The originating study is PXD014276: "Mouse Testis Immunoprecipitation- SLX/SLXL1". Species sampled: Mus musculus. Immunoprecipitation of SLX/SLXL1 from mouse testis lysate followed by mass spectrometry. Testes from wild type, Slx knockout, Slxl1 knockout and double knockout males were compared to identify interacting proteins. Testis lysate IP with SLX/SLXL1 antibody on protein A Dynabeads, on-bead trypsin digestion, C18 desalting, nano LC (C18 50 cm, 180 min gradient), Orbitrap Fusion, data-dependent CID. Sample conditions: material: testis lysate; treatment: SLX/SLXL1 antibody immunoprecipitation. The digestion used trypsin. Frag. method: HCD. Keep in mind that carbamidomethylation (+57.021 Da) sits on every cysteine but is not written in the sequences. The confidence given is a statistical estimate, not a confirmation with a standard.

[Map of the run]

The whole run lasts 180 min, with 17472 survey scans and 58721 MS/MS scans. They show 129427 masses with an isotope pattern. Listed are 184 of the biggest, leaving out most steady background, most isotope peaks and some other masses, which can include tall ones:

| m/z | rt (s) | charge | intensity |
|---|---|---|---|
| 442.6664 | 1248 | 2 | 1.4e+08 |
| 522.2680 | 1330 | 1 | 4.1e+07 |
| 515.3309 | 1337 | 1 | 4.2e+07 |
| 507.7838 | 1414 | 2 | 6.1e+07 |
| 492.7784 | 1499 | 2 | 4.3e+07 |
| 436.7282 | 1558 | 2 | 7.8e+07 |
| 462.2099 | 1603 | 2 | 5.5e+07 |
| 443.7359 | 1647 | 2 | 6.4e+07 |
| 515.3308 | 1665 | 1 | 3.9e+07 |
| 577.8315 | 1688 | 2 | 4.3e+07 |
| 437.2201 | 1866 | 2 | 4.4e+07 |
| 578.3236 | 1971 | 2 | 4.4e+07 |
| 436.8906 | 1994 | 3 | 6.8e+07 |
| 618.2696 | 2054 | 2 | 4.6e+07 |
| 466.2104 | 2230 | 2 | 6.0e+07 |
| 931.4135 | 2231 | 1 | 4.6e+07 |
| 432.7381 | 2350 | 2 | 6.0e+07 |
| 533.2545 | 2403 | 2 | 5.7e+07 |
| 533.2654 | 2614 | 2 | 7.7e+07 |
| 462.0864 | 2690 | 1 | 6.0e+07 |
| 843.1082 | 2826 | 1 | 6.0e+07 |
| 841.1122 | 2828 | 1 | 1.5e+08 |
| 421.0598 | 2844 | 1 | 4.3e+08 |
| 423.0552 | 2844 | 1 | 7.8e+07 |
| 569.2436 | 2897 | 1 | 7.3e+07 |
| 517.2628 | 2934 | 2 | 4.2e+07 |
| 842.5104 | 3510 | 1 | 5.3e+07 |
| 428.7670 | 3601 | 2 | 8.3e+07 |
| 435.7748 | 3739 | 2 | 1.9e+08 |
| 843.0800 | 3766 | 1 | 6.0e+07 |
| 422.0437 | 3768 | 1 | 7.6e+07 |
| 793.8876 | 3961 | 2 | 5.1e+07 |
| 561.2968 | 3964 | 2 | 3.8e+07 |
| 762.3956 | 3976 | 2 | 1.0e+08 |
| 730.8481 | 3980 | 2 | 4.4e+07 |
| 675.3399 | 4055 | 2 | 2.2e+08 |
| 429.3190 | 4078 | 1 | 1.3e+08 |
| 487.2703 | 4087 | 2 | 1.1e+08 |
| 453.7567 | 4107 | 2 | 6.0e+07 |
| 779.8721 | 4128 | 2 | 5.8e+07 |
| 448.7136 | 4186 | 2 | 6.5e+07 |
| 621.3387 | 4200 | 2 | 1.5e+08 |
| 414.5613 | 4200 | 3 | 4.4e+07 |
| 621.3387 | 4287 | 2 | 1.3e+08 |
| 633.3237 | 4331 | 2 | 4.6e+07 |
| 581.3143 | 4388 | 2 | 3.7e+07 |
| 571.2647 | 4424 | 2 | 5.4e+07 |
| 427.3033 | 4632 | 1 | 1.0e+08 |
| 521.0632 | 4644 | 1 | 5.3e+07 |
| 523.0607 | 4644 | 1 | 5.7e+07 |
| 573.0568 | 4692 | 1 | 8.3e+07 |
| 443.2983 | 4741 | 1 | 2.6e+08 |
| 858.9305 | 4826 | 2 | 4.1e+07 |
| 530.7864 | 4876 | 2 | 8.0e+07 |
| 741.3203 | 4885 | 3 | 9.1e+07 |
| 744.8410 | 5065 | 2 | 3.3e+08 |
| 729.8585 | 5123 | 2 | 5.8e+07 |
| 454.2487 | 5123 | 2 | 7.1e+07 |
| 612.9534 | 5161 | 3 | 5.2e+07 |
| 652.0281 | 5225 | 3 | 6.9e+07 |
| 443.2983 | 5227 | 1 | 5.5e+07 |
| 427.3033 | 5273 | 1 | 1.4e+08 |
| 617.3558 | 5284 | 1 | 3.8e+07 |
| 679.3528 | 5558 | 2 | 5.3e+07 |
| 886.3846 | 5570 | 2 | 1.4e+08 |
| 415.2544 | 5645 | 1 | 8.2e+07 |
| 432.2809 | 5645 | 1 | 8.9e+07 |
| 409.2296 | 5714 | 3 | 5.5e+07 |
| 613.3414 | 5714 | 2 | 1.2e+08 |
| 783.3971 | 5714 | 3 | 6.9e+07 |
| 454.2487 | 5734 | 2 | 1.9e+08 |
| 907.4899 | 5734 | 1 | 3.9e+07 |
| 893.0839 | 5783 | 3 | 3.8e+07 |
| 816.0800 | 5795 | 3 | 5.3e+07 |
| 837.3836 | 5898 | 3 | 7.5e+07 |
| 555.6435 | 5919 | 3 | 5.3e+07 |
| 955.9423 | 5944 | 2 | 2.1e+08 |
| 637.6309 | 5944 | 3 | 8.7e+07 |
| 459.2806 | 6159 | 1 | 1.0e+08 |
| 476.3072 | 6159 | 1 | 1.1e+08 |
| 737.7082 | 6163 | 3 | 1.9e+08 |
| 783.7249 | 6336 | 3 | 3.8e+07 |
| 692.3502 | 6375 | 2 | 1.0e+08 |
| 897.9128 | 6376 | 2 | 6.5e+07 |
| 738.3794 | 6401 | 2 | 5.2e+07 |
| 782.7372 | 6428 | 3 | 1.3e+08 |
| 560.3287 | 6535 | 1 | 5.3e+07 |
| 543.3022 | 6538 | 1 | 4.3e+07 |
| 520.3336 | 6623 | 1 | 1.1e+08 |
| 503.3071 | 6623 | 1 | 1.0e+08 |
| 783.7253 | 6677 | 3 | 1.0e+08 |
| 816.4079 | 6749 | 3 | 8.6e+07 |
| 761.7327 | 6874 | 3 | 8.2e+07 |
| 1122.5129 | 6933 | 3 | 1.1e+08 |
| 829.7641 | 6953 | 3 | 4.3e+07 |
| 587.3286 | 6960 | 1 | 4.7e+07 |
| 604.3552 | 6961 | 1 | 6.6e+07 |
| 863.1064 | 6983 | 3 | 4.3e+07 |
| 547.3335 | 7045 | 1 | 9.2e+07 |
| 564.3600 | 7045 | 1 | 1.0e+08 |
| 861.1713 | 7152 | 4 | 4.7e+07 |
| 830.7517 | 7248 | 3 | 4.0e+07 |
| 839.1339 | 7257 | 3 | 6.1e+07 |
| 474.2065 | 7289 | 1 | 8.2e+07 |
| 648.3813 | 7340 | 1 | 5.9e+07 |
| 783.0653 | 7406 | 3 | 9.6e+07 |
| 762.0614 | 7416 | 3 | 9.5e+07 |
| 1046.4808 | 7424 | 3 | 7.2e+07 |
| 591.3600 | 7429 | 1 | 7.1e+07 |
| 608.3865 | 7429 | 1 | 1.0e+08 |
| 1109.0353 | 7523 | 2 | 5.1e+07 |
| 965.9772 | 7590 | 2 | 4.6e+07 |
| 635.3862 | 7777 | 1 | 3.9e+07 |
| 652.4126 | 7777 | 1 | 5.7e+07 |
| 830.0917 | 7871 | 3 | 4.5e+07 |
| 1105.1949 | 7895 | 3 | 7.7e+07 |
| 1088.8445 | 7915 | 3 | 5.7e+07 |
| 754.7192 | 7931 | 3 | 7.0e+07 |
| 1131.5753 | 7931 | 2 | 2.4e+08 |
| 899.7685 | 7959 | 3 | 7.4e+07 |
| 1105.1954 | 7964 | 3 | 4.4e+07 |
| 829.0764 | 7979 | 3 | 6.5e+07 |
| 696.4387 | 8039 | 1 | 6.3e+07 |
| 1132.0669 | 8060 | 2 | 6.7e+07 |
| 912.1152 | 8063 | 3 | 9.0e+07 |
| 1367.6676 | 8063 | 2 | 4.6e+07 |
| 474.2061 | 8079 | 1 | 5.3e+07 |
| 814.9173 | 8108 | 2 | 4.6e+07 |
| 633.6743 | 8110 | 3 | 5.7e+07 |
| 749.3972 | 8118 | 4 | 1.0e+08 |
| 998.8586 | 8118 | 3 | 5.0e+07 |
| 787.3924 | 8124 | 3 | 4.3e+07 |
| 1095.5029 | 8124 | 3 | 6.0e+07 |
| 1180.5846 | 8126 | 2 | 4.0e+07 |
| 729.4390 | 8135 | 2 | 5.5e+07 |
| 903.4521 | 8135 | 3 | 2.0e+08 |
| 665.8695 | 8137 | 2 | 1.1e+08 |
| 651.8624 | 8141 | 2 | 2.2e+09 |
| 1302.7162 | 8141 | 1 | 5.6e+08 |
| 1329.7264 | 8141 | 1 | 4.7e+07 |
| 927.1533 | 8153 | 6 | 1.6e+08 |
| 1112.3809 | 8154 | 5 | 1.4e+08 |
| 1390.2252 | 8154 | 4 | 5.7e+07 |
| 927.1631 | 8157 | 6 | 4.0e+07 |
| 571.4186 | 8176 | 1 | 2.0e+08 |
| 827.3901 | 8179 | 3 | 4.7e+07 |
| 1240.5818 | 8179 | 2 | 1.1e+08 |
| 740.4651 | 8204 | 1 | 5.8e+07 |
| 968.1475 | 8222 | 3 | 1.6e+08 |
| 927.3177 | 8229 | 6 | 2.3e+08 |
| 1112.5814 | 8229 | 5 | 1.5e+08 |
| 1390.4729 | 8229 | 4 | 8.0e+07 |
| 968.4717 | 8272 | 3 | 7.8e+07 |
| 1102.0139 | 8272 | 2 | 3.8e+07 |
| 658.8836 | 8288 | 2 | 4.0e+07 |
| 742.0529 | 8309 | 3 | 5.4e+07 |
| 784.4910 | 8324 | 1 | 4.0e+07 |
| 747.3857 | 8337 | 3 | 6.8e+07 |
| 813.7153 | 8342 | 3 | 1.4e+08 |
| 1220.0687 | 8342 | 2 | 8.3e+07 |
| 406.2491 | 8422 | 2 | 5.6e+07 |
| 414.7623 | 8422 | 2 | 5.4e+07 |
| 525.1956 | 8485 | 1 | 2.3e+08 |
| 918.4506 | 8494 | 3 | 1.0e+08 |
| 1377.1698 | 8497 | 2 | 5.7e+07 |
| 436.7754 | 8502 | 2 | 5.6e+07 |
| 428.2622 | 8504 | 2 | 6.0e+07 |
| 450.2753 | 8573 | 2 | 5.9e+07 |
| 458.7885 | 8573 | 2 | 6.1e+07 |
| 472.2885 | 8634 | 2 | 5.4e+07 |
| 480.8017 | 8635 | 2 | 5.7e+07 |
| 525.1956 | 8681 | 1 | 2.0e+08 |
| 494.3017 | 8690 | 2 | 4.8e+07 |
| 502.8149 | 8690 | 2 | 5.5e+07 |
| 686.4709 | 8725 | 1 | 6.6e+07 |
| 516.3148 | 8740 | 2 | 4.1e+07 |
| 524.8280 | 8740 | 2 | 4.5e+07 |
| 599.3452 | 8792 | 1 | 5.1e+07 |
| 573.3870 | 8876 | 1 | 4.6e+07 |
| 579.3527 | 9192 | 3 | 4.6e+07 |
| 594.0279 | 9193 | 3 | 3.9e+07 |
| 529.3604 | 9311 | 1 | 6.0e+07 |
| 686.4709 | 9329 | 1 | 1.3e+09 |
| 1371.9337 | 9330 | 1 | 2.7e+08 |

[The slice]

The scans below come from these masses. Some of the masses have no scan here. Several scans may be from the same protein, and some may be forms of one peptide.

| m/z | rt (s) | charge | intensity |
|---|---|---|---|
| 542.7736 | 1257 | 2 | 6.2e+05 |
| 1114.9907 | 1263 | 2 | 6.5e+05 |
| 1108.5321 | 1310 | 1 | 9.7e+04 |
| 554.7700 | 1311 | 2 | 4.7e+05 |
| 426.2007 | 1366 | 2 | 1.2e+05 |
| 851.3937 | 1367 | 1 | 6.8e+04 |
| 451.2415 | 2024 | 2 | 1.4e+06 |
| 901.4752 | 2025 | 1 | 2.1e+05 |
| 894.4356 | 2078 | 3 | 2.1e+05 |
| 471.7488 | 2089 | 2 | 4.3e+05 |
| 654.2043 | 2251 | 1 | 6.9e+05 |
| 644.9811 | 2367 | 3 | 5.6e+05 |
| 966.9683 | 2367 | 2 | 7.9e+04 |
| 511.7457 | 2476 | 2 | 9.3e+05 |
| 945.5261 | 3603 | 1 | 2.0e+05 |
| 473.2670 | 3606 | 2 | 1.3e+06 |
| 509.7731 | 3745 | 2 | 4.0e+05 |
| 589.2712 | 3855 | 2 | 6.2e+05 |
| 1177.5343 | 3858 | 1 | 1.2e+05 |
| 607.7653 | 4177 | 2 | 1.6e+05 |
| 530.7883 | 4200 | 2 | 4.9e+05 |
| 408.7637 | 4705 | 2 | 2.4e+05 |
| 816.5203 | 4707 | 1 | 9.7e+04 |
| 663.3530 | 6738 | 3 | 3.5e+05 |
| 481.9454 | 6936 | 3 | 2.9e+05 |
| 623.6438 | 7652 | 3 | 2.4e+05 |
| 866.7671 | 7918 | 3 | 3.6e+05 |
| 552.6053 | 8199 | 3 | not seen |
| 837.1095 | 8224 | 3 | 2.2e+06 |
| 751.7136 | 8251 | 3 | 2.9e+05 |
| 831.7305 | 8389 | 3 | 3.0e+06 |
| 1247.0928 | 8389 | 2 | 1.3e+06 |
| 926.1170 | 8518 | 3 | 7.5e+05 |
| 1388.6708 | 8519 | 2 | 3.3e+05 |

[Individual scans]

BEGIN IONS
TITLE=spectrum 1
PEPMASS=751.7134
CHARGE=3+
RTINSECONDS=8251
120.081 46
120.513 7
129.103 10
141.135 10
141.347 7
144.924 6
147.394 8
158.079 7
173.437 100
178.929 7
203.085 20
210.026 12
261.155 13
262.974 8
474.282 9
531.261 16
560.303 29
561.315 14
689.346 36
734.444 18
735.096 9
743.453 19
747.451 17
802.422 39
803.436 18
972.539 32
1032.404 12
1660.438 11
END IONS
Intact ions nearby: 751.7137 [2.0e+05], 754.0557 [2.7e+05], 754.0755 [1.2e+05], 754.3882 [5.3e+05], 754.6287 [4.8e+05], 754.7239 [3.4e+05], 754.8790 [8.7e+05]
Best match: MAVTQPNSSFFAGILEGELNK 90%
Interpreted peaks: imm(F) at 120.081, y1-H2O at 129.103, b2 at 203.085, y2 at 261.155, b5 at 531.261, y5 at 560.303, y6 at 689.346, y7 at 802.422, y9 at 972.539

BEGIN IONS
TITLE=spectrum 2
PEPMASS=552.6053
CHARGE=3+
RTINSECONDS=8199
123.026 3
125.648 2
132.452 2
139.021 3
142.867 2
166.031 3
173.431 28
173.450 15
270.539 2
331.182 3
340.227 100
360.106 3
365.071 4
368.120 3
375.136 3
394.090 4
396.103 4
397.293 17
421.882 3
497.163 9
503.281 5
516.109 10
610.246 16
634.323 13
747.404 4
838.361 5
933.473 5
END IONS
Best match: HDDELIDALMDQLK 99%
Interpreted peaks: DDE internal at 360.106, b3 at 368.120, MDQ internal at 375.136, b4 at 497.163, y4 at 503.281, b5 at 610.246, y5 at 634.323, y6 at 747.404, b7 at 838.361, y8 at 933.473

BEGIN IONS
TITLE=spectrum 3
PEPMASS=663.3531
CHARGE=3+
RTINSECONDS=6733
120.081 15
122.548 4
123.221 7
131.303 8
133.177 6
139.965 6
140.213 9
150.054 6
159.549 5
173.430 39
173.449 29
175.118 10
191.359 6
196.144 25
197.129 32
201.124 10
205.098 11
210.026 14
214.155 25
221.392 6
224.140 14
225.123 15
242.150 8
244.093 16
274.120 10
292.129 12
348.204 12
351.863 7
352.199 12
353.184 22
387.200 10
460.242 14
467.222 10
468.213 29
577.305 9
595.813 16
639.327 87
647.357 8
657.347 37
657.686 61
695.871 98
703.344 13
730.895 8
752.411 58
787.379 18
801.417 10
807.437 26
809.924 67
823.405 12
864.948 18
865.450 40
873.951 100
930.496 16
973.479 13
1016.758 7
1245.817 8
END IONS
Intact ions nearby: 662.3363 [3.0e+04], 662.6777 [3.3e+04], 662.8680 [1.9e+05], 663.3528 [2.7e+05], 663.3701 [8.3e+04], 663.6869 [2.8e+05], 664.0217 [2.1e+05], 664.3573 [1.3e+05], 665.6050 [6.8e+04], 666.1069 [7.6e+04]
Best match: QLQDILSSLSVQEESRR 99%
Interpreted peaks: y1 at 175.118, LS internal at 201.124, a2 at 214.155, b2-H2O at 224.140, b2-NH3 at 225.123, b2 at 242.150, QD internal at 244.093, b3-H2O at 352.199, b3-NH3 at 353.184, b4-H2O at 467.222, b4-NH3 at 468.213, y10^2+ at 595.813, y11^2+ at 639.327, prec-H2O^3+ at 657.347, prec-H2O^3+ isotope at 657.686, y12^2+ at 695.871, y13^2+ at 752.411, y14-NH3^2+ at 801.417, y14^2+ at 809.924, y15-H2O^2+ at 864.948, y15^2+ at 873.951, y16^2+ at 930.496, y8-NH3 at 973.479

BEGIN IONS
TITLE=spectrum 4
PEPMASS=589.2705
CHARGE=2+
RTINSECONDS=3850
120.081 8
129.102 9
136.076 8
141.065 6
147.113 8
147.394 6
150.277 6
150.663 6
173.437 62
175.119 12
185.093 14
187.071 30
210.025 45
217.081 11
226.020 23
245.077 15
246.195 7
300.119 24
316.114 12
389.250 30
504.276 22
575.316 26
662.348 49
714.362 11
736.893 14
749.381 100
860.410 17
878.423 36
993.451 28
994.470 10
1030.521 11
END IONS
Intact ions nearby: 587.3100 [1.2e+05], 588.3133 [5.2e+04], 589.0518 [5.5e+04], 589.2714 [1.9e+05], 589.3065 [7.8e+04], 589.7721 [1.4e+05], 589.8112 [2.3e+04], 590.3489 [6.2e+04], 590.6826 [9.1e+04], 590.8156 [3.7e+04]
Best match: [+42.0106]-AADESSADTLR 99%
Interpreted peaks: y1 at 175.119, b2 at 185.093, AD internal at 187.071, ES internal at 217.081, DE internal at 245.077, b3 at 300.119, ADE internal at 316.114, y3 at 389.250, y4 at 504.276, y5 at 575.316, y6 at 662.348, y7 at 749.381, y8-H2O at 860.410, y8 at 878.423, y9 at 993.451

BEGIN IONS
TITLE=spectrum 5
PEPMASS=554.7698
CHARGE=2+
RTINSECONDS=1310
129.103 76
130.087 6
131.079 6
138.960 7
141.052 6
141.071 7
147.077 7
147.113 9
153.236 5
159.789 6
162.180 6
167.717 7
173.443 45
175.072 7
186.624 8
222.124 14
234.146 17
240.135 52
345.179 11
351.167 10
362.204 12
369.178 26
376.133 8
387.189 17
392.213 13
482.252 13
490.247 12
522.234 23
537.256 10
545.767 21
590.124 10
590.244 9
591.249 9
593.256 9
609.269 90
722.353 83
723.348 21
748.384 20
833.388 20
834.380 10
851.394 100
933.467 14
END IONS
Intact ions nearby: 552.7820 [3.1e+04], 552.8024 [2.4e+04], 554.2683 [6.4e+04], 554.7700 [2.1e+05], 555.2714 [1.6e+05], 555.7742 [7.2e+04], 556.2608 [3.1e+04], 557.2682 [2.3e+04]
Best match: EKELSCQSK 99%
Interpreted peaks: y1-H2O at 129.103, y1-NH3 at 130.087, y1 at 147.113, y2 at 234.146, b2-H2O at 240.135, y3-NH3 at 345.179, y3 at 362.204, b3-H2O at 369.178, b3 at 387.189, y8^2+ at 490.247, y4 at 522.234, prec-H2O^2+ at 545.767, y5-H2O at 591.249, y5 at 609.269, y6 at 722.353, y7-H2O at 833.388, y7 at 851.394

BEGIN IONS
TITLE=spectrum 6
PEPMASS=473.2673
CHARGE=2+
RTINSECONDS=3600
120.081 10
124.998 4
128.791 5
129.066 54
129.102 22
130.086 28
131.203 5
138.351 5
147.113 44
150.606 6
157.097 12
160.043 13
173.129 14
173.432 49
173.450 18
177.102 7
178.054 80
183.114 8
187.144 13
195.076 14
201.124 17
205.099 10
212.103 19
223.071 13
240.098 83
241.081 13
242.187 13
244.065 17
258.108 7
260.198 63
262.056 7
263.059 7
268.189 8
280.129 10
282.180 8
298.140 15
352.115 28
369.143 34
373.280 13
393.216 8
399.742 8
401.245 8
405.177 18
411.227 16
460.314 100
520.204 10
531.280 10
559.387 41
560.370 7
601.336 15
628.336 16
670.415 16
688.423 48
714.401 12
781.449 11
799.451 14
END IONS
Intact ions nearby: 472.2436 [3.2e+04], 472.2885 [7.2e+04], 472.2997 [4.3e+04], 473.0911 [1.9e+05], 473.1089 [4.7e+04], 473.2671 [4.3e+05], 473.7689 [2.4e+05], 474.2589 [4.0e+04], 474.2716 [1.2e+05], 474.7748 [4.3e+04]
Best match: EQEVSILK 95%; alternatively EQEVTVLK 5%
Different peptides fit this precursor.
Interpreted peaks for the first candidate: y1-H2O at 129.102, y1-NH3 at 130.086, y1 at 147.113, SI-CO internal at 173.129, SI-H2O internal at 183.114, SI internal at 201.124, b2-H2O at 240.098, b2-NH3 at 241.081, y2-H2O at 242.187, b2 at 258.108, y2 at 260.198, b3-H2O at 369.143, y3 at 373.280, y7-H2O^2+ at 399.742, y4 at 460.314, y5 at 559.387, y6-H2O at 670.415, y6 at 688.423, y7-NH3 at 799.451

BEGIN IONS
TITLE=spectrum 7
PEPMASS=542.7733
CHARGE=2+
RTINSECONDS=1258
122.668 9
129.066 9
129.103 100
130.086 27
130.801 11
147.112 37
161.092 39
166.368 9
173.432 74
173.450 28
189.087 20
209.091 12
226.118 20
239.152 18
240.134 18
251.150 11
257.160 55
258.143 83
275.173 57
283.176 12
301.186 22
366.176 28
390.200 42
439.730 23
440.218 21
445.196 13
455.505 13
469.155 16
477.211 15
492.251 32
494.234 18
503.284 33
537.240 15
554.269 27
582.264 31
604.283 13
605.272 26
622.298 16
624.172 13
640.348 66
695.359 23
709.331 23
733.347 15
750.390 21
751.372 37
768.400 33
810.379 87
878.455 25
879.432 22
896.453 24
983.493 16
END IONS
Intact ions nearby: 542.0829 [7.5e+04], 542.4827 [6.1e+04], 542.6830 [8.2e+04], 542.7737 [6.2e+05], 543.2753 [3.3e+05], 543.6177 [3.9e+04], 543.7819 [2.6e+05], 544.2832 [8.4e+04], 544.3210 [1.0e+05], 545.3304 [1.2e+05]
Best match: TSQQHLDQK 99%
Interpreted peaks: y1-H2O at 129.103, y1-NH3 at 130.086, y1 at 147.112, a2 at 161.092, b2 at 189.087, HL internal at 251.150, y2-H2O at 257.160, y2-NH3 at 258.143, y2 at 275.173, HLD internal at 366.176, y3 at 390.200, y7-H2O^2+ at 439.730, y7-NH3^2+ at 440.218, b4 at 445.196, y8^2+ at 492.251, QHLD internal at 494.234, y4 at 503.284, a5 at 554.269, b5 at 582.264, y5 at 640.348, b6 at 695.359, y6-H2O at 750.390, y6-NH3 at 751.372, y6 at 768.400, b7 at 810.379, y7-H2O at 878.455, y7-NH3 at 879.432, y7 at 896.453, y8 at 983.493

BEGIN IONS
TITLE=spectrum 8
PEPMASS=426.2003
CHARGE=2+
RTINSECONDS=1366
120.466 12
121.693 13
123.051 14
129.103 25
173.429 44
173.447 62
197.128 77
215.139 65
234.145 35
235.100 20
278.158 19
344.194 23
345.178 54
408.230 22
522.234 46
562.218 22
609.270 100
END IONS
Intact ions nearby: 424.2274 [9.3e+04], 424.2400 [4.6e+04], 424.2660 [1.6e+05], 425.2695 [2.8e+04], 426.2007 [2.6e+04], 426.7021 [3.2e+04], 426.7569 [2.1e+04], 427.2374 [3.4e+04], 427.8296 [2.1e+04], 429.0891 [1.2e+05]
Relative to scan 5, the neutral mass is about 257.14 Da lighter. The peaks in common include that scan's y2, y4 and y5.
Best match: ELSCQSK 90%
Interpreted peaks: y1-H2O at 129.103, a2 at 215.139, y2 at 234.145, y3-H2O at 344.194, y3-NH3 at 345.178, y4 at 522.234, y5 at 609.270

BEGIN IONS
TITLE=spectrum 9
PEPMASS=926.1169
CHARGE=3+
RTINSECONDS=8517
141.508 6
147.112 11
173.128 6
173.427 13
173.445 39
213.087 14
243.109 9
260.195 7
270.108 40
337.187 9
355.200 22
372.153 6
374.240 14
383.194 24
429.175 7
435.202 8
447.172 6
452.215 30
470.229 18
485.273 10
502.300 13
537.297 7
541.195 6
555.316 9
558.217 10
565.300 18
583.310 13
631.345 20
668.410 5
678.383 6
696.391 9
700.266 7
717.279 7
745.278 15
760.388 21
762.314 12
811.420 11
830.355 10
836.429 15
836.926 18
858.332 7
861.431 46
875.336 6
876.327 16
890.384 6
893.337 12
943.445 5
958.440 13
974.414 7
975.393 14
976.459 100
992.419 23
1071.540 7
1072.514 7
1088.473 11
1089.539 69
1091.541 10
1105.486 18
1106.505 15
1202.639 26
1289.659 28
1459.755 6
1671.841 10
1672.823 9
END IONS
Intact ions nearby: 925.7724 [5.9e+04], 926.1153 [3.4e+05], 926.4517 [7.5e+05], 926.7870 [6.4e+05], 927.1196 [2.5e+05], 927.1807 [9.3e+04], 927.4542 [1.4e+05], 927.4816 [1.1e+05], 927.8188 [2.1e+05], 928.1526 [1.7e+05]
Best match: ADNQEGFMVIPDGLSLLDTEEQNLK 99%
Interpreted peaks: y1 at 147.112, PD internal at 213.087, NQ internal at 243.109, y2 at 260.195, PDG internal at 270.108, NQE internal at 372.153, y3 at 374.240, IPDG internal at 383.194, b4 at 429.175, y4-NH3 at 485.273, y4 at 502.300, b5-NH3 at 541.195, b5 at 558.217, PDGLSL internal at 583.310, y5 at 631.345, b7-NH3 at 745.278, y6 at 760.388, b7 at 762.314, y15^2+ at 836.429, y15^2+ isotope at 836.926, y7 at 861.431, b8-H2O at 875.336, b8-NH3 at 876.327, b8 at 893.337, y8-H2O at 958.440, b9-H2O at 974.414, b9-NH3 at 975.393, y8 at 976.459, b9 at 992.419, y9-H2O at 1071.540, y9-NH3 at 1072.514, b10-NH3 at 1088.473, y9 at 1089.539, b10 at 1105.486, y10 at 1202.639, y11 at 1289.659, y13 at 1459.755, y15 at 1671.841

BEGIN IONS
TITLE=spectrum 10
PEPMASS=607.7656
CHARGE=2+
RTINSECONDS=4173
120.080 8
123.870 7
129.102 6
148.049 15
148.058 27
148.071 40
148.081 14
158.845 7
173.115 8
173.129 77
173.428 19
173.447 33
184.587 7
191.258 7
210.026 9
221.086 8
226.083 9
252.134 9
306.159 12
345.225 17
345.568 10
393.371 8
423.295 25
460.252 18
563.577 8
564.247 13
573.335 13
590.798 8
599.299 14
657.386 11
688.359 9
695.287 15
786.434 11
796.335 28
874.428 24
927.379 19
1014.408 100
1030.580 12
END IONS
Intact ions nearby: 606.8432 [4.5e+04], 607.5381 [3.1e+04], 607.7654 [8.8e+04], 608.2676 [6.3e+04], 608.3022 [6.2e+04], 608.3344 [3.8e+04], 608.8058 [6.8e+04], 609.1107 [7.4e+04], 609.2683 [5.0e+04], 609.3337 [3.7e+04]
Best match: TVSMTMEEMR 99%
Interpreted peaks: a2 at 173.129, y2 at 306.159, y4 at 564.247, y5 at 695.287, y6 at 796.335, y7 at 927.379, y8 at 1014.408

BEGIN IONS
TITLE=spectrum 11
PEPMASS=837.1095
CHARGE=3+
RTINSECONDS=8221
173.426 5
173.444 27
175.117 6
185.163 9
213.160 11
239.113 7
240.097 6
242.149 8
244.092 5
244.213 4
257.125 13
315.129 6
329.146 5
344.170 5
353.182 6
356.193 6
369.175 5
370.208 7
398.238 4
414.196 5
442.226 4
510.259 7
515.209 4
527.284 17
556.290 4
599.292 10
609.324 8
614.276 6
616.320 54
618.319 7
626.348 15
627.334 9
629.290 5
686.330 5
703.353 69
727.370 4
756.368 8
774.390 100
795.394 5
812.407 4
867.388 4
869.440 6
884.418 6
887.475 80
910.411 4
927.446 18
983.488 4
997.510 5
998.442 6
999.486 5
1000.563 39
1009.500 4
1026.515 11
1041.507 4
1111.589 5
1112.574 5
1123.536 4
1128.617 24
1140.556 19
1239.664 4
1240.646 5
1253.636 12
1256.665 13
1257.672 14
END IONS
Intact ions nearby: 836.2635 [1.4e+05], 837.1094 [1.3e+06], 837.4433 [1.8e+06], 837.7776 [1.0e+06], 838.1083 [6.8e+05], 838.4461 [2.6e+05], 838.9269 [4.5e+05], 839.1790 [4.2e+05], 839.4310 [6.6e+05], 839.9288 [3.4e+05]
Best match: VLANEVGEDVNIQQLLASPGTWR 99%
Interpreted peaks: y1 at 175.117, a2 at 185.163, b2 at 213.160, IQ internal at 242.149, NE internal at 244.092, QQ internal at 257.125, ANE internal at 315.129, DVN internal at 329.146, y2-NH3 at 344.170, NIQ internal at 356.193, IQQ internal at 370.208, b4 at 398.238, ANEV internal at 414.196, b5-NH3 at 510.259, b5 at 527.284, y10-NH3^2+ at 556.290, y5-NH3 at 599.292, b6-NH3 at 609.324, y5 at 616.320, b6 at 626.348, y6-NH3 at 686.330, y6 at 703.353, y7-H2O at 756.368, y7 at 774.390, b8-NH3 at 795.394, b8 at 812.407, y8 at 887.475, b9-NH3 at 910.411, b9 at 927.446, y9 at 1000.563, b10 at 1026.515, y10-NH3 at 1111.589, b11-NH3 at 1123.536, y10 at 1128.617, b11 at 1140.556, y11-NH3 at 1239.664, b12 at 1253.636, y11 at 1256.665, y11 isotope at 1257.672

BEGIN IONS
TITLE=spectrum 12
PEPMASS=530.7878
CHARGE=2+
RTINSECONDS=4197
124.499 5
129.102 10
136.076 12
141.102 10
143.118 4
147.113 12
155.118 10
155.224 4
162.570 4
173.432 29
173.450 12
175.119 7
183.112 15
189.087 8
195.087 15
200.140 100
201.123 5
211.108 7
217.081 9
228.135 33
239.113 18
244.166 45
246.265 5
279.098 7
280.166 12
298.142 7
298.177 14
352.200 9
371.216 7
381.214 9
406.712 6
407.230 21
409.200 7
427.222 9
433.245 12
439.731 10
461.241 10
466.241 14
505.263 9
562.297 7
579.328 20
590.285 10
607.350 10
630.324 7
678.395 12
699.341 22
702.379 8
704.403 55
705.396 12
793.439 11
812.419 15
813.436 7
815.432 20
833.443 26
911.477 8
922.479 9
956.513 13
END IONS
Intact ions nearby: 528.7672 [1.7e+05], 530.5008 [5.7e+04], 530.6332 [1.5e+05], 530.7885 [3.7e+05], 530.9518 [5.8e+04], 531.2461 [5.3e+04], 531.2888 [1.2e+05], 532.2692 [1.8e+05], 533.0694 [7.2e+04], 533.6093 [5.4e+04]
Best match: NIEPSLYPK 99%
Interpreted peaks: y1-H2O at 129.102, imm(Y) at 136.076, y1 at 147.113, SL-H2O internal at 183.112, a2 at 200.140, SL internal at 201.123, b2-NH3 at 211.108, b2 at 228.135, y2 at 244.166, PSL-H2O internal at 280.166, PSL internal at 298.177, y3 at 407.230, IEPS internal at 427.222, PSLY internal at 461.241, y5 at 607.350, y6 at 704.403, y7-H2O at 815.432, y7 at 833.443

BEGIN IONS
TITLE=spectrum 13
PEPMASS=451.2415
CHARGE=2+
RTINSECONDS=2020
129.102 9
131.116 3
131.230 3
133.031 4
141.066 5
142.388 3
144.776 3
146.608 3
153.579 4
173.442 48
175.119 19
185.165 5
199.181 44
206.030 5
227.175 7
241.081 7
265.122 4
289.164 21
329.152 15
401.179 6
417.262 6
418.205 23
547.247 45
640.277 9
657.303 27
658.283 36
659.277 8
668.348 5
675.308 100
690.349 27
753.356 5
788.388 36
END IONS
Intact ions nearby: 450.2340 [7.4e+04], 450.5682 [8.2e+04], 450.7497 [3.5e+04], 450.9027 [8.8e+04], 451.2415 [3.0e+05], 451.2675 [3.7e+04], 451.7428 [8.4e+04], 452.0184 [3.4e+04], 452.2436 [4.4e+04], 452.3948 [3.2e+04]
Best match: LLQEENR 98%
Interpreted peaks: y1 at 175.119, a2 at 199.181, b2 at 227.175, y4-H2O^2+ at 265.122, y2 at 289.164, y5-H2O^2+ at 329.152, y3-NH3 at 401.179, y3 at 418.205, y4 at 547.247, y5-NH3 at 658.283, y5 at 675.308, y6 at 788.388

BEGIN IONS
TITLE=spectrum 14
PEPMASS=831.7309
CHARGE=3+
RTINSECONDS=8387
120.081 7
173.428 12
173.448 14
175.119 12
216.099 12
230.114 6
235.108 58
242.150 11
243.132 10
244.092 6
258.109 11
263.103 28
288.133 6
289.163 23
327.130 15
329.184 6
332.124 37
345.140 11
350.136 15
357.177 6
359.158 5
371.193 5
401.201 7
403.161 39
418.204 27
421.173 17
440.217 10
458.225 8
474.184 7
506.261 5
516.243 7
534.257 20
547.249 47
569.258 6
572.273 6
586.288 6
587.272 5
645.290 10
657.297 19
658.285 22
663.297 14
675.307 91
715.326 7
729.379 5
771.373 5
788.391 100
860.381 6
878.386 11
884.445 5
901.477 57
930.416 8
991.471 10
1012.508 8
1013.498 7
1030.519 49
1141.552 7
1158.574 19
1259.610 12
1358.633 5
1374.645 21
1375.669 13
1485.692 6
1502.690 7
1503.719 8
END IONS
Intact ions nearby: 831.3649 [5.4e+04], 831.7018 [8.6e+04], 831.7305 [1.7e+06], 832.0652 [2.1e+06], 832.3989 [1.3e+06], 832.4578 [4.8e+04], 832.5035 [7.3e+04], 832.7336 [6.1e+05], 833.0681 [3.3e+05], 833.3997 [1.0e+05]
Relative to scan 13, the neutral mass is about 1591.70 Da heavier. Shared peaks include scan 13's y1, y2, y3, y4, y5 and y6.
Best match: DFSALESQLQDTQELLQEENR 99%
Interpreted peaks: imm(F) at 120.081, y1 at 175.119, SQ internal at 216.099, TQ internal at 230.114, a2 at 235.108, QL internal at 242.150, LE internal at 243.132, QD internal at 244.092, QE internal at 258.109, b2 at 263.103, y2 at 289.163, ESQ-H2O internal at 327.130, SQL internal at 329.184, b3-H2O at 332.124, ESQ internal at 345.140, b3 at 350.136, LQD internal at 357.177, TQE internal at 359.158, QEL internal at 371.193, SALE internal at 401.201, b4-H2O at 403.161, y3 at 418.204, b4 at 421.173, LESQ internal at 458.225, DTQE internal at 474.184, a5 at 506.261, b5-H2O at 516.243, b5 at 534.257, y4 at 547.249, b6-H2O at 645.290, y5-H2O at 657.297, y5-NH3 at 658.285, b6 at 663.297, y5 at 675.307, y6-NH3 at 771.373, y6 at 788.391, b8-H2O at 860.381, b8 at 878.386, y7-NH3 at 884.445, y7 at 901.477, b9 at 991.471, y8-H2O at 1012.508, y8-NH3 at 1013.498, y8 at 1030.519, y9-NH3 at 1141.552, y9 at 1158.574, y10 at 1259.610, y11 at 1374.645, y12-NH3 at 1485.692

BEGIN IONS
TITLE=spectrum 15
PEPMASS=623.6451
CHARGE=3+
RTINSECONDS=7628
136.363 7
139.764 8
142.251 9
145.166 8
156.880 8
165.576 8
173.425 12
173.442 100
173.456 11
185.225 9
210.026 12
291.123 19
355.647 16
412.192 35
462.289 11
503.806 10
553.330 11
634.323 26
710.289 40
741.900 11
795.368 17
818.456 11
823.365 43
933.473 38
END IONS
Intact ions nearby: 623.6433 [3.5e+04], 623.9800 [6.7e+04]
Compared with scan 2, the neutral mass is about 213.12 Da heavier. Recurring here: scan 2's y5 and y8. Moved by the same mass: that scan's b4 to 710.289 (b6 here), b5 to 823.365 (b7 here).
Best match: GRHDDELIDALMDQLK 90%
Interpreted peaks: b5^2+ at 291.123, b6^2+ at 355.647, b7^2+ at 412.192, y5 at 634.323, b6 at 710.289, y7 at 818.456, b7 at 823.365, y8 at 933.473

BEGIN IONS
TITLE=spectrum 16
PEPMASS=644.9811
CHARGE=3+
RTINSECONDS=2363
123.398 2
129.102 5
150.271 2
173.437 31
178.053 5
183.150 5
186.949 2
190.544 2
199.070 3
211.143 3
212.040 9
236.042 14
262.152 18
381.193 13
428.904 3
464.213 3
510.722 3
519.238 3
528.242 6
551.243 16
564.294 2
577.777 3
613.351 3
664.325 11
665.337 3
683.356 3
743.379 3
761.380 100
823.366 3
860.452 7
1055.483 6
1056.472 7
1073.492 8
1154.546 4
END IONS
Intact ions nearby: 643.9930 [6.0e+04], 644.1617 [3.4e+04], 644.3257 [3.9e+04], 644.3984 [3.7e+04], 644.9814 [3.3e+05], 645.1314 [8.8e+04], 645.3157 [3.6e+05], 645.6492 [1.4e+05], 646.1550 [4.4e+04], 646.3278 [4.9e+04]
Best match: QNKPAGSSSSEVPLSSDSR 90%
Interpreted peaks: PL-CO internal at 183.150, PL internal at 211.143, y2 at 262.152, y7^2+ at 381.193, y4 at 464.213, b11-H2O^2+ at 528.242, y5 at 551.243, b12-H2O^2+ at 577.777, y6 at 664.325, b7-H2O at 665.337, b7 at 683.356, y7-H2O at 743.379, y7 at 761.380, y8 at 860.452, b11-H2O at 1055.483, b11-NH3 at 1056.472, b11 at 1073.492, b12-H2O at 1154.546

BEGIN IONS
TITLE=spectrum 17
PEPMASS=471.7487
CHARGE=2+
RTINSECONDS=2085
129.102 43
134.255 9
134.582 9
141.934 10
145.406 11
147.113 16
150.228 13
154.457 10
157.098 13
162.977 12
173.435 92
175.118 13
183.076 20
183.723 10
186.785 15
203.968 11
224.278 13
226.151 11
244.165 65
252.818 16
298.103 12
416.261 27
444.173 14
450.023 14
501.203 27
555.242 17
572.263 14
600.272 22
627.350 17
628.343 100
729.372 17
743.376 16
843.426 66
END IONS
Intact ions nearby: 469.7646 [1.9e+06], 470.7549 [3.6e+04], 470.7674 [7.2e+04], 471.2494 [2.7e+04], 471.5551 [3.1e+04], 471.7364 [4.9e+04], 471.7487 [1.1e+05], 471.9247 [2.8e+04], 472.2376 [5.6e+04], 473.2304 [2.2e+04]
Best match: VGGGEEAVPK 99%
Interpreted peaks: a2 at 129.102, y1 at 147.113, b2 at 157.098, y2 at 244.165, b7 at 600.272, y7 at 729.372, y9 at 843.426

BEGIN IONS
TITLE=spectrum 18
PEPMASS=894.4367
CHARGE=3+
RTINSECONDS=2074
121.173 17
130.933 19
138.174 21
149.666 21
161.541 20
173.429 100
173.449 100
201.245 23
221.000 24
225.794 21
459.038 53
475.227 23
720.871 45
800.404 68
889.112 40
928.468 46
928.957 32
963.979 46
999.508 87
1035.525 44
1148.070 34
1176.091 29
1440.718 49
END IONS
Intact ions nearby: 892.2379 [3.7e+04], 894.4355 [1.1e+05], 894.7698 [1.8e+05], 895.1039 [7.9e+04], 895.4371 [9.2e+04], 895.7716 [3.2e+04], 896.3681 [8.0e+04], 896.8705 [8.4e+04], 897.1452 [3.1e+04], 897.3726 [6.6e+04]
Best match: ENSGPGAAAAAESKPAAGESKPTGGQQGR 60%
Interpreted peaks: y15^2+ at 720.871, y8 at 800.404, y19^2+ at 928.468, y20^2+ at 963.979, y21^2+ at 999.508, y26^2+ at 1176.091, y15 at 1440.718

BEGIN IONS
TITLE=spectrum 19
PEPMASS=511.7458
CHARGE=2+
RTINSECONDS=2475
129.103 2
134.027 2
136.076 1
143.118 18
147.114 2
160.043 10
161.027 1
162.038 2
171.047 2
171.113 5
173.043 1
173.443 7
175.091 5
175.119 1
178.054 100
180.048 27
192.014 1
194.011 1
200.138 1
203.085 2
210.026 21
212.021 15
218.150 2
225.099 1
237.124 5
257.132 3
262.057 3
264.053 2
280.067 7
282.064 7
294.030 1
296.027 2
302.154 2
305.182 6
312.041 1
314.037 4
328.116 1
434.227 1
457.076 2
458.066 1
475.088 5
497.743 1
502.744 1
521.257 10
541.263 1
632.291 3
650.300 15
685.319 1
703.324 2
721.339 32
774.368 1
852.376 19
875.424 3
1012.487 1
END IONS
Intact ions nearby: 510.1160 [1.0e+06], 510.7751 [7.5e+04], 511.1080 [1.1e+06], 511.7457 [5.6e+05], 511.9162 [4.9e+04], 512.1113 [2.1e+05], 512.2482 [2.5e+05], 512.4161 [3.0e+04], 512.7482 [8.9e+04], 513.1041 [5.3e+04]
Best match: GLMAESESAK 99%
Interpreted peaks: y1-H2O at 129.103, a2 at 143.118, y1 at 147.114, b2 at 171.113, y2-H2O at 200.138, y2 at 218.150, b3 at 302.154, y3 at 305.182, y4 at 434.227, prec-H2O^2+ at 502.744, y5 at 521.257, y6-H2O at 632.291, y6 at 650.300, y7-H2O at 703.324, y7 at 721.339, y8 at 852.376

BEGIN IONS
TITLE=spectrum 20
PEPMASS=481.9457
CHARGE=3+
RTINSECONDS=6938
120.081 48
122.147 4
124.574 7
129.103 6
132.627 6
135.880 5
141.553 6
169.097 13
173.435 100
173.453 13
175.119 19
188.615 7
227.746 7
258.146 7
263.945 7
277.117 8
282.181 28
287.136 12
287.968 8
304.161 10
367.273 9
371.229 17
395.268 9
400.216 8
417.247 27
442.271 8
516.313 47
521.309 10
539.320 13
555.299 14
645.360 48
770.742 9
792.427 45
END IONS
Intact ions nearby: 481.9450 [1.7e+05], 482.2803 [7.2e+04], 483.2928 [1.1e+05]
Best match: EKPALIFEVLER 99%
Interpreted peaks: imm(F) at 120.081, b3-H2O^2+ at 169.097, y1 at 175.119, b2 at 258.146, FE internal at 277.117, PAL internal at 282.181, y2-NH3 at 287.136, y2 at 304.161, PALI internal at 395.268, y3-NH3 at 400.216, y3 at 417.247, y4 at 516.313, b5-H2O at 521.309, b5 at 539.320, y5 at 645.360, y6 at 792.427

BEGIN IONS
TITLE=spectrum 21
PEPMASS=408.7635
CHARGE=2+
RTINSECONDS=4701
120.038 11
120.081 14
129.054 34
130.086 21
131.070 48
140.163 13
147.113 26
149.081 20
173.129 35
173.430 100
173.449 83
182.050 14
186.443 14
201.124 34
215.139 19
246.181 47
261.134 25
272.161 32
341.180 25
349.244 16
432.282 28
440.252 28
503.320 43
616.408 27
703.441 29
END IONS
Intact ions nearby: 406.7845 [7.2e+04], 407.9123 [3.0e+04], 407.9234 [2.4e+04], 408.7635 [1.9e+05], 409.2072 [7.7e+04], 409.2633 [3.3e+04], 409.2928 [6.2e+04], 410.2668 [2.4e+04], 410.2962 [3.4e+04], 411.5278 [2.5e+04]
Best match: LSLASVVK 99%
Interpreted peaks: y1-NH3 at 130.086, y1 at 147.113, a2 at 173.129, b2 at 201.124, y2 at 246.181, SLA internal at 272.161, y4 at 432.282, y5 at 503.320, y6 at 616.408, y7 at 703.441

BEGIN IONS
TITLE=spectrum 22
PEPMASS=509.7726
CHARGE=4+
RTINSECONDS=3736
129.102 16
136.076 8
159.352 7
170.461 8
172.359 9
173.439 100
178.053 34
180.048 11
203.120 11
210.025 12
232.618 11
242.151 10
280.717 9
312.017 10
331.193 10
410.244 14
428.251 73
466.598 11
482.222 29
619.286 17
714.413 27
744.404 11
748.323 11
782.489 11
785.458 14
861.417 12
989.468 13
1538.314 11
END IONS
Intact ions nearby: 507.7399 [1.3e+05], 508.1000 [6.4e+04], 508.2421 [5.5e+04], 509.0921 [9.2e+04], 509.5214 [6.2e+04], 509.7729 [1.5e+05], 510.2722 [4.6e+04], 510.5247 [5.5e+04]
Best match: IQELEHQLQMASAKPPSK selected as M+1 90%
Interpreted peaks: y1-H2O at 129.102, b2 at 242.151, y3 at 331.193, y4-H2O at 410.244, y4 at 428.251, y7 at 714.413, y8 at 785.458, b7-NH3 at 861.417

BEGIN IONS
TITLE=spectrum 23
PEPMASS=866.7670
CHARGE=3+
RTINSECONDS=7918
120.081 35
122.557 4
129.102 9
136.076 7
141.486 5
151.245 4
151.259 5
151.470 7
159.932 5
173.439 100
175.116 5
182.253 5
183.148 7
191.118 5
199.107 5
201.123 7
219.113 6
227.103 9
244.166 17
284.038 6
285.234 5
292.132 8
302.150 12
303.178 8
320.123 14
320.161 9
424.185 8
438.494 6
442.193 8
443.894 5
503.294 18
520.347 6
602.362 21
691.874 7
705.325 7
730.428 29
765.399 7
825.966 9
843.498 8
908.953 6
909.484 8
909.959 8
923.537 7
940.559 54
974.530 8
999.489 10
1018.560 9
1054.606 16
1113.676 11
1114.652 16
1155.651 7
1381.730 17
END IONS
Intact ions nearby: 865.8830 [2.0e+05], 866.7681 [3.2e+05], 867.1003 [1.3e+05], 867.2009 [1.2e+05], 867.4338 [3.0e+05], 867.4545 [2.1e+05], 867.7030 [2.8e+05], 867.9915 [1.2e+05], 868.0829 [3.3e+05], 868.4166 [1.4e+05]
Best match: FATVSTDFNSFPETNPIQVTVQR 99%
Interpreted peaks: imm(F) at 120.081, a2 at 191.118, PE-CO internal at 199.107, TV internal at 201.123, b2 at 219.113, PE internal at 227.103, b3-H2O at 302.150, y2 at 303.178, b3 at 320.161, PETN internal at 442.193, y4 at 503.294, y5 at 602.362, y6 at 730.428, y7 at 843.498, y8-NH3 at 923.537, y8 at 940.559, y9 at 1054.606, y10 at 1155.651

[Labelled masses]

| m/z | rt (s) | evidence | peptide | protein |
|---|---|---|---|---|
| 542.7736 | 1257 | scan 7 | TSQQHLDQK | Ccdc13 |
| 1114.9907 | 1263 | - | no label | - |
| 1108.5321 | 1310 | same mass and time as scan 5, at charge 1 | EKELSCQSK | Ccdc13 |
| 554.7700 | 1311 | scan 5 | EKELSCQSK | Ccdc13 |
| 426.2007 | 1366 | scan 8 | ELSCQSK | Ccdc13 (or a close relative) |
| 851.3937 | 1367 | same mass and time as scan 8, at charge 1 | ELSCQSK | Ccdc13 (or a close relative) |
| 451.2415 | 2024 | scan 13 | LLQEENR | Myh9 (or a close relative) |
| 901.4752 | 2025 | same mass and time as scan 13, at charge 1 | LLQEENR | Myh9 (or a close relative) |
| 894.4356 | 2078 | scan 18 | ENSGPGAAAAAESKPAAGESKPTGGQQGR (uncertain) | Rpap3, if the peptide is right |
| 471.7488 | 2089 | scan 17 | VGGGEEAVPK | Fndc8 |
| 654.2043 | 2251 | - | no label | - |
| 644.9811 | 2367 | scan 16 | QNKPAGSSSSEVPLSSDSR | Ccdc13 |
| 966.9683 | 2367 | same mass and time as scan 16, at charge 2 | QNKPAGSSSSEVPLSSDSR | Ccdc13 |
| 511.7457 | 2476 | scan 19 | GLMAESESAK | Ccdc13 |
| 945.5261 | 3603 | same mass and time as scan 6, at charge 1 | EQEVSILK | Myh9 |
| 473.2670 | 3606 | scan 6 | EQEVSILK | Myh9 |
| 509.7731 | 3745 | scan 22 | IQELEHQLQMASAKPPSK selected as M+1 | Ccdc13 |
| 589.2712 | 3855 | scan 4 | [+42.0106]-AADESSADTLR | Ccdc13 |
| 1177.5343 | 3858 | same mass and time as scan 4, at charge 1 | [+42.0106]-AADESSADTLR | Ccdc13 |
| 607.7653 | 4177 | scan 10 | TVSMTMEEMR | Fndc8 |
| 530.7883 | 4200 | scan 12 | NIEPSLYPK | Rpap3 |
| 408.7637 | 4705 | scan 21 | LSLASVVK | Fndc8 |
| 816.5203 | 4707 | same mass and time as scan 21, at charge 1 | LSLASVVK | Fndc8 |
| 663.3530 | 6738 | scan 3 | QLQDILSSLSVQEESRR | Ccdc13 |
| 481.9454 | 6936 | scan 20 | EKPALIFEVLER | Rpap3 |
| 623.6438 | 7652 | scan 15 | GRHDDELIDALMDQLK | Ccdc13 |
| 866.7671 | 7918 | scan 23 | FATVSTDFNSFPETNPIQVTVQR | Fndc8 |
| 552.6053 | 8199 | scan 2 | HDDELIDALMDQLK | Ccdc13 |
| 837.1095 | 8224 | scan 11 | VLANEVGEDVNIQQLLASPGTWR | Ccdc13 |
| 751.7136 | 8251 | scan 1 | MAVTQPNSSFFAGILEGELNK | Fndc8 |
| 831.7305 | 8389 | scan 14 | DFSALESQLQDTQELLQEENR | Myh9 |
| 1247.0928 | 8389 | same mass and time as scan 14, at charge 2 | DFSALESQLQDTQELLQEENR | Myh9 |
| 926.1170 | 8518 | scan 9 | ADNQEGFMVIPDGLSLLDTEEQNLK | Ccdc13 |
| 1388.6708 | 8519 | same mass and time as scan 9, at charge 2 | ADNQEGFMVIPDGLSLLDTEEQNLK | Ccdc13 |

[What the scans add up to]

- Scans 1, 10, 17, 21 and 23: 5 peptides of Fibronectin type III domain-containing protein 8 (Fndc8, Q9D2H8). These scans cover residues 8-17, 99-127, 272-294 and 301-310 of its 321 residues.
- Scans 2, 3, 4, 5, 7, 8, 9, 11, 15, 16, 19 and 22: 12 peptides of Coiled-coil domain-containing protein 13 (Ccdc13, D3YV10). These scans cover residues 2-12, 35-68, 146-155, 165-182, 241-263, 287-305 and 377-418 of its 709 residues. 1 of the peptides could also come from a close relative.
- Scans 6, 13 and 14: 3 peptides of Myosin-9 (Myh9, Q8VDD5). These scans cover residues 1166-1173 and 1302-1322 of its 1960 residues. 1 of the peptides could also come from a close relative.
- Scans 12 and 20: 2 peptides of RNA polymerase II-associated protein 3 (Rpap3, Q9D706). These scans cover residues 567-575 and 601-612 of its 660 residues. Scan 18 may belong here too.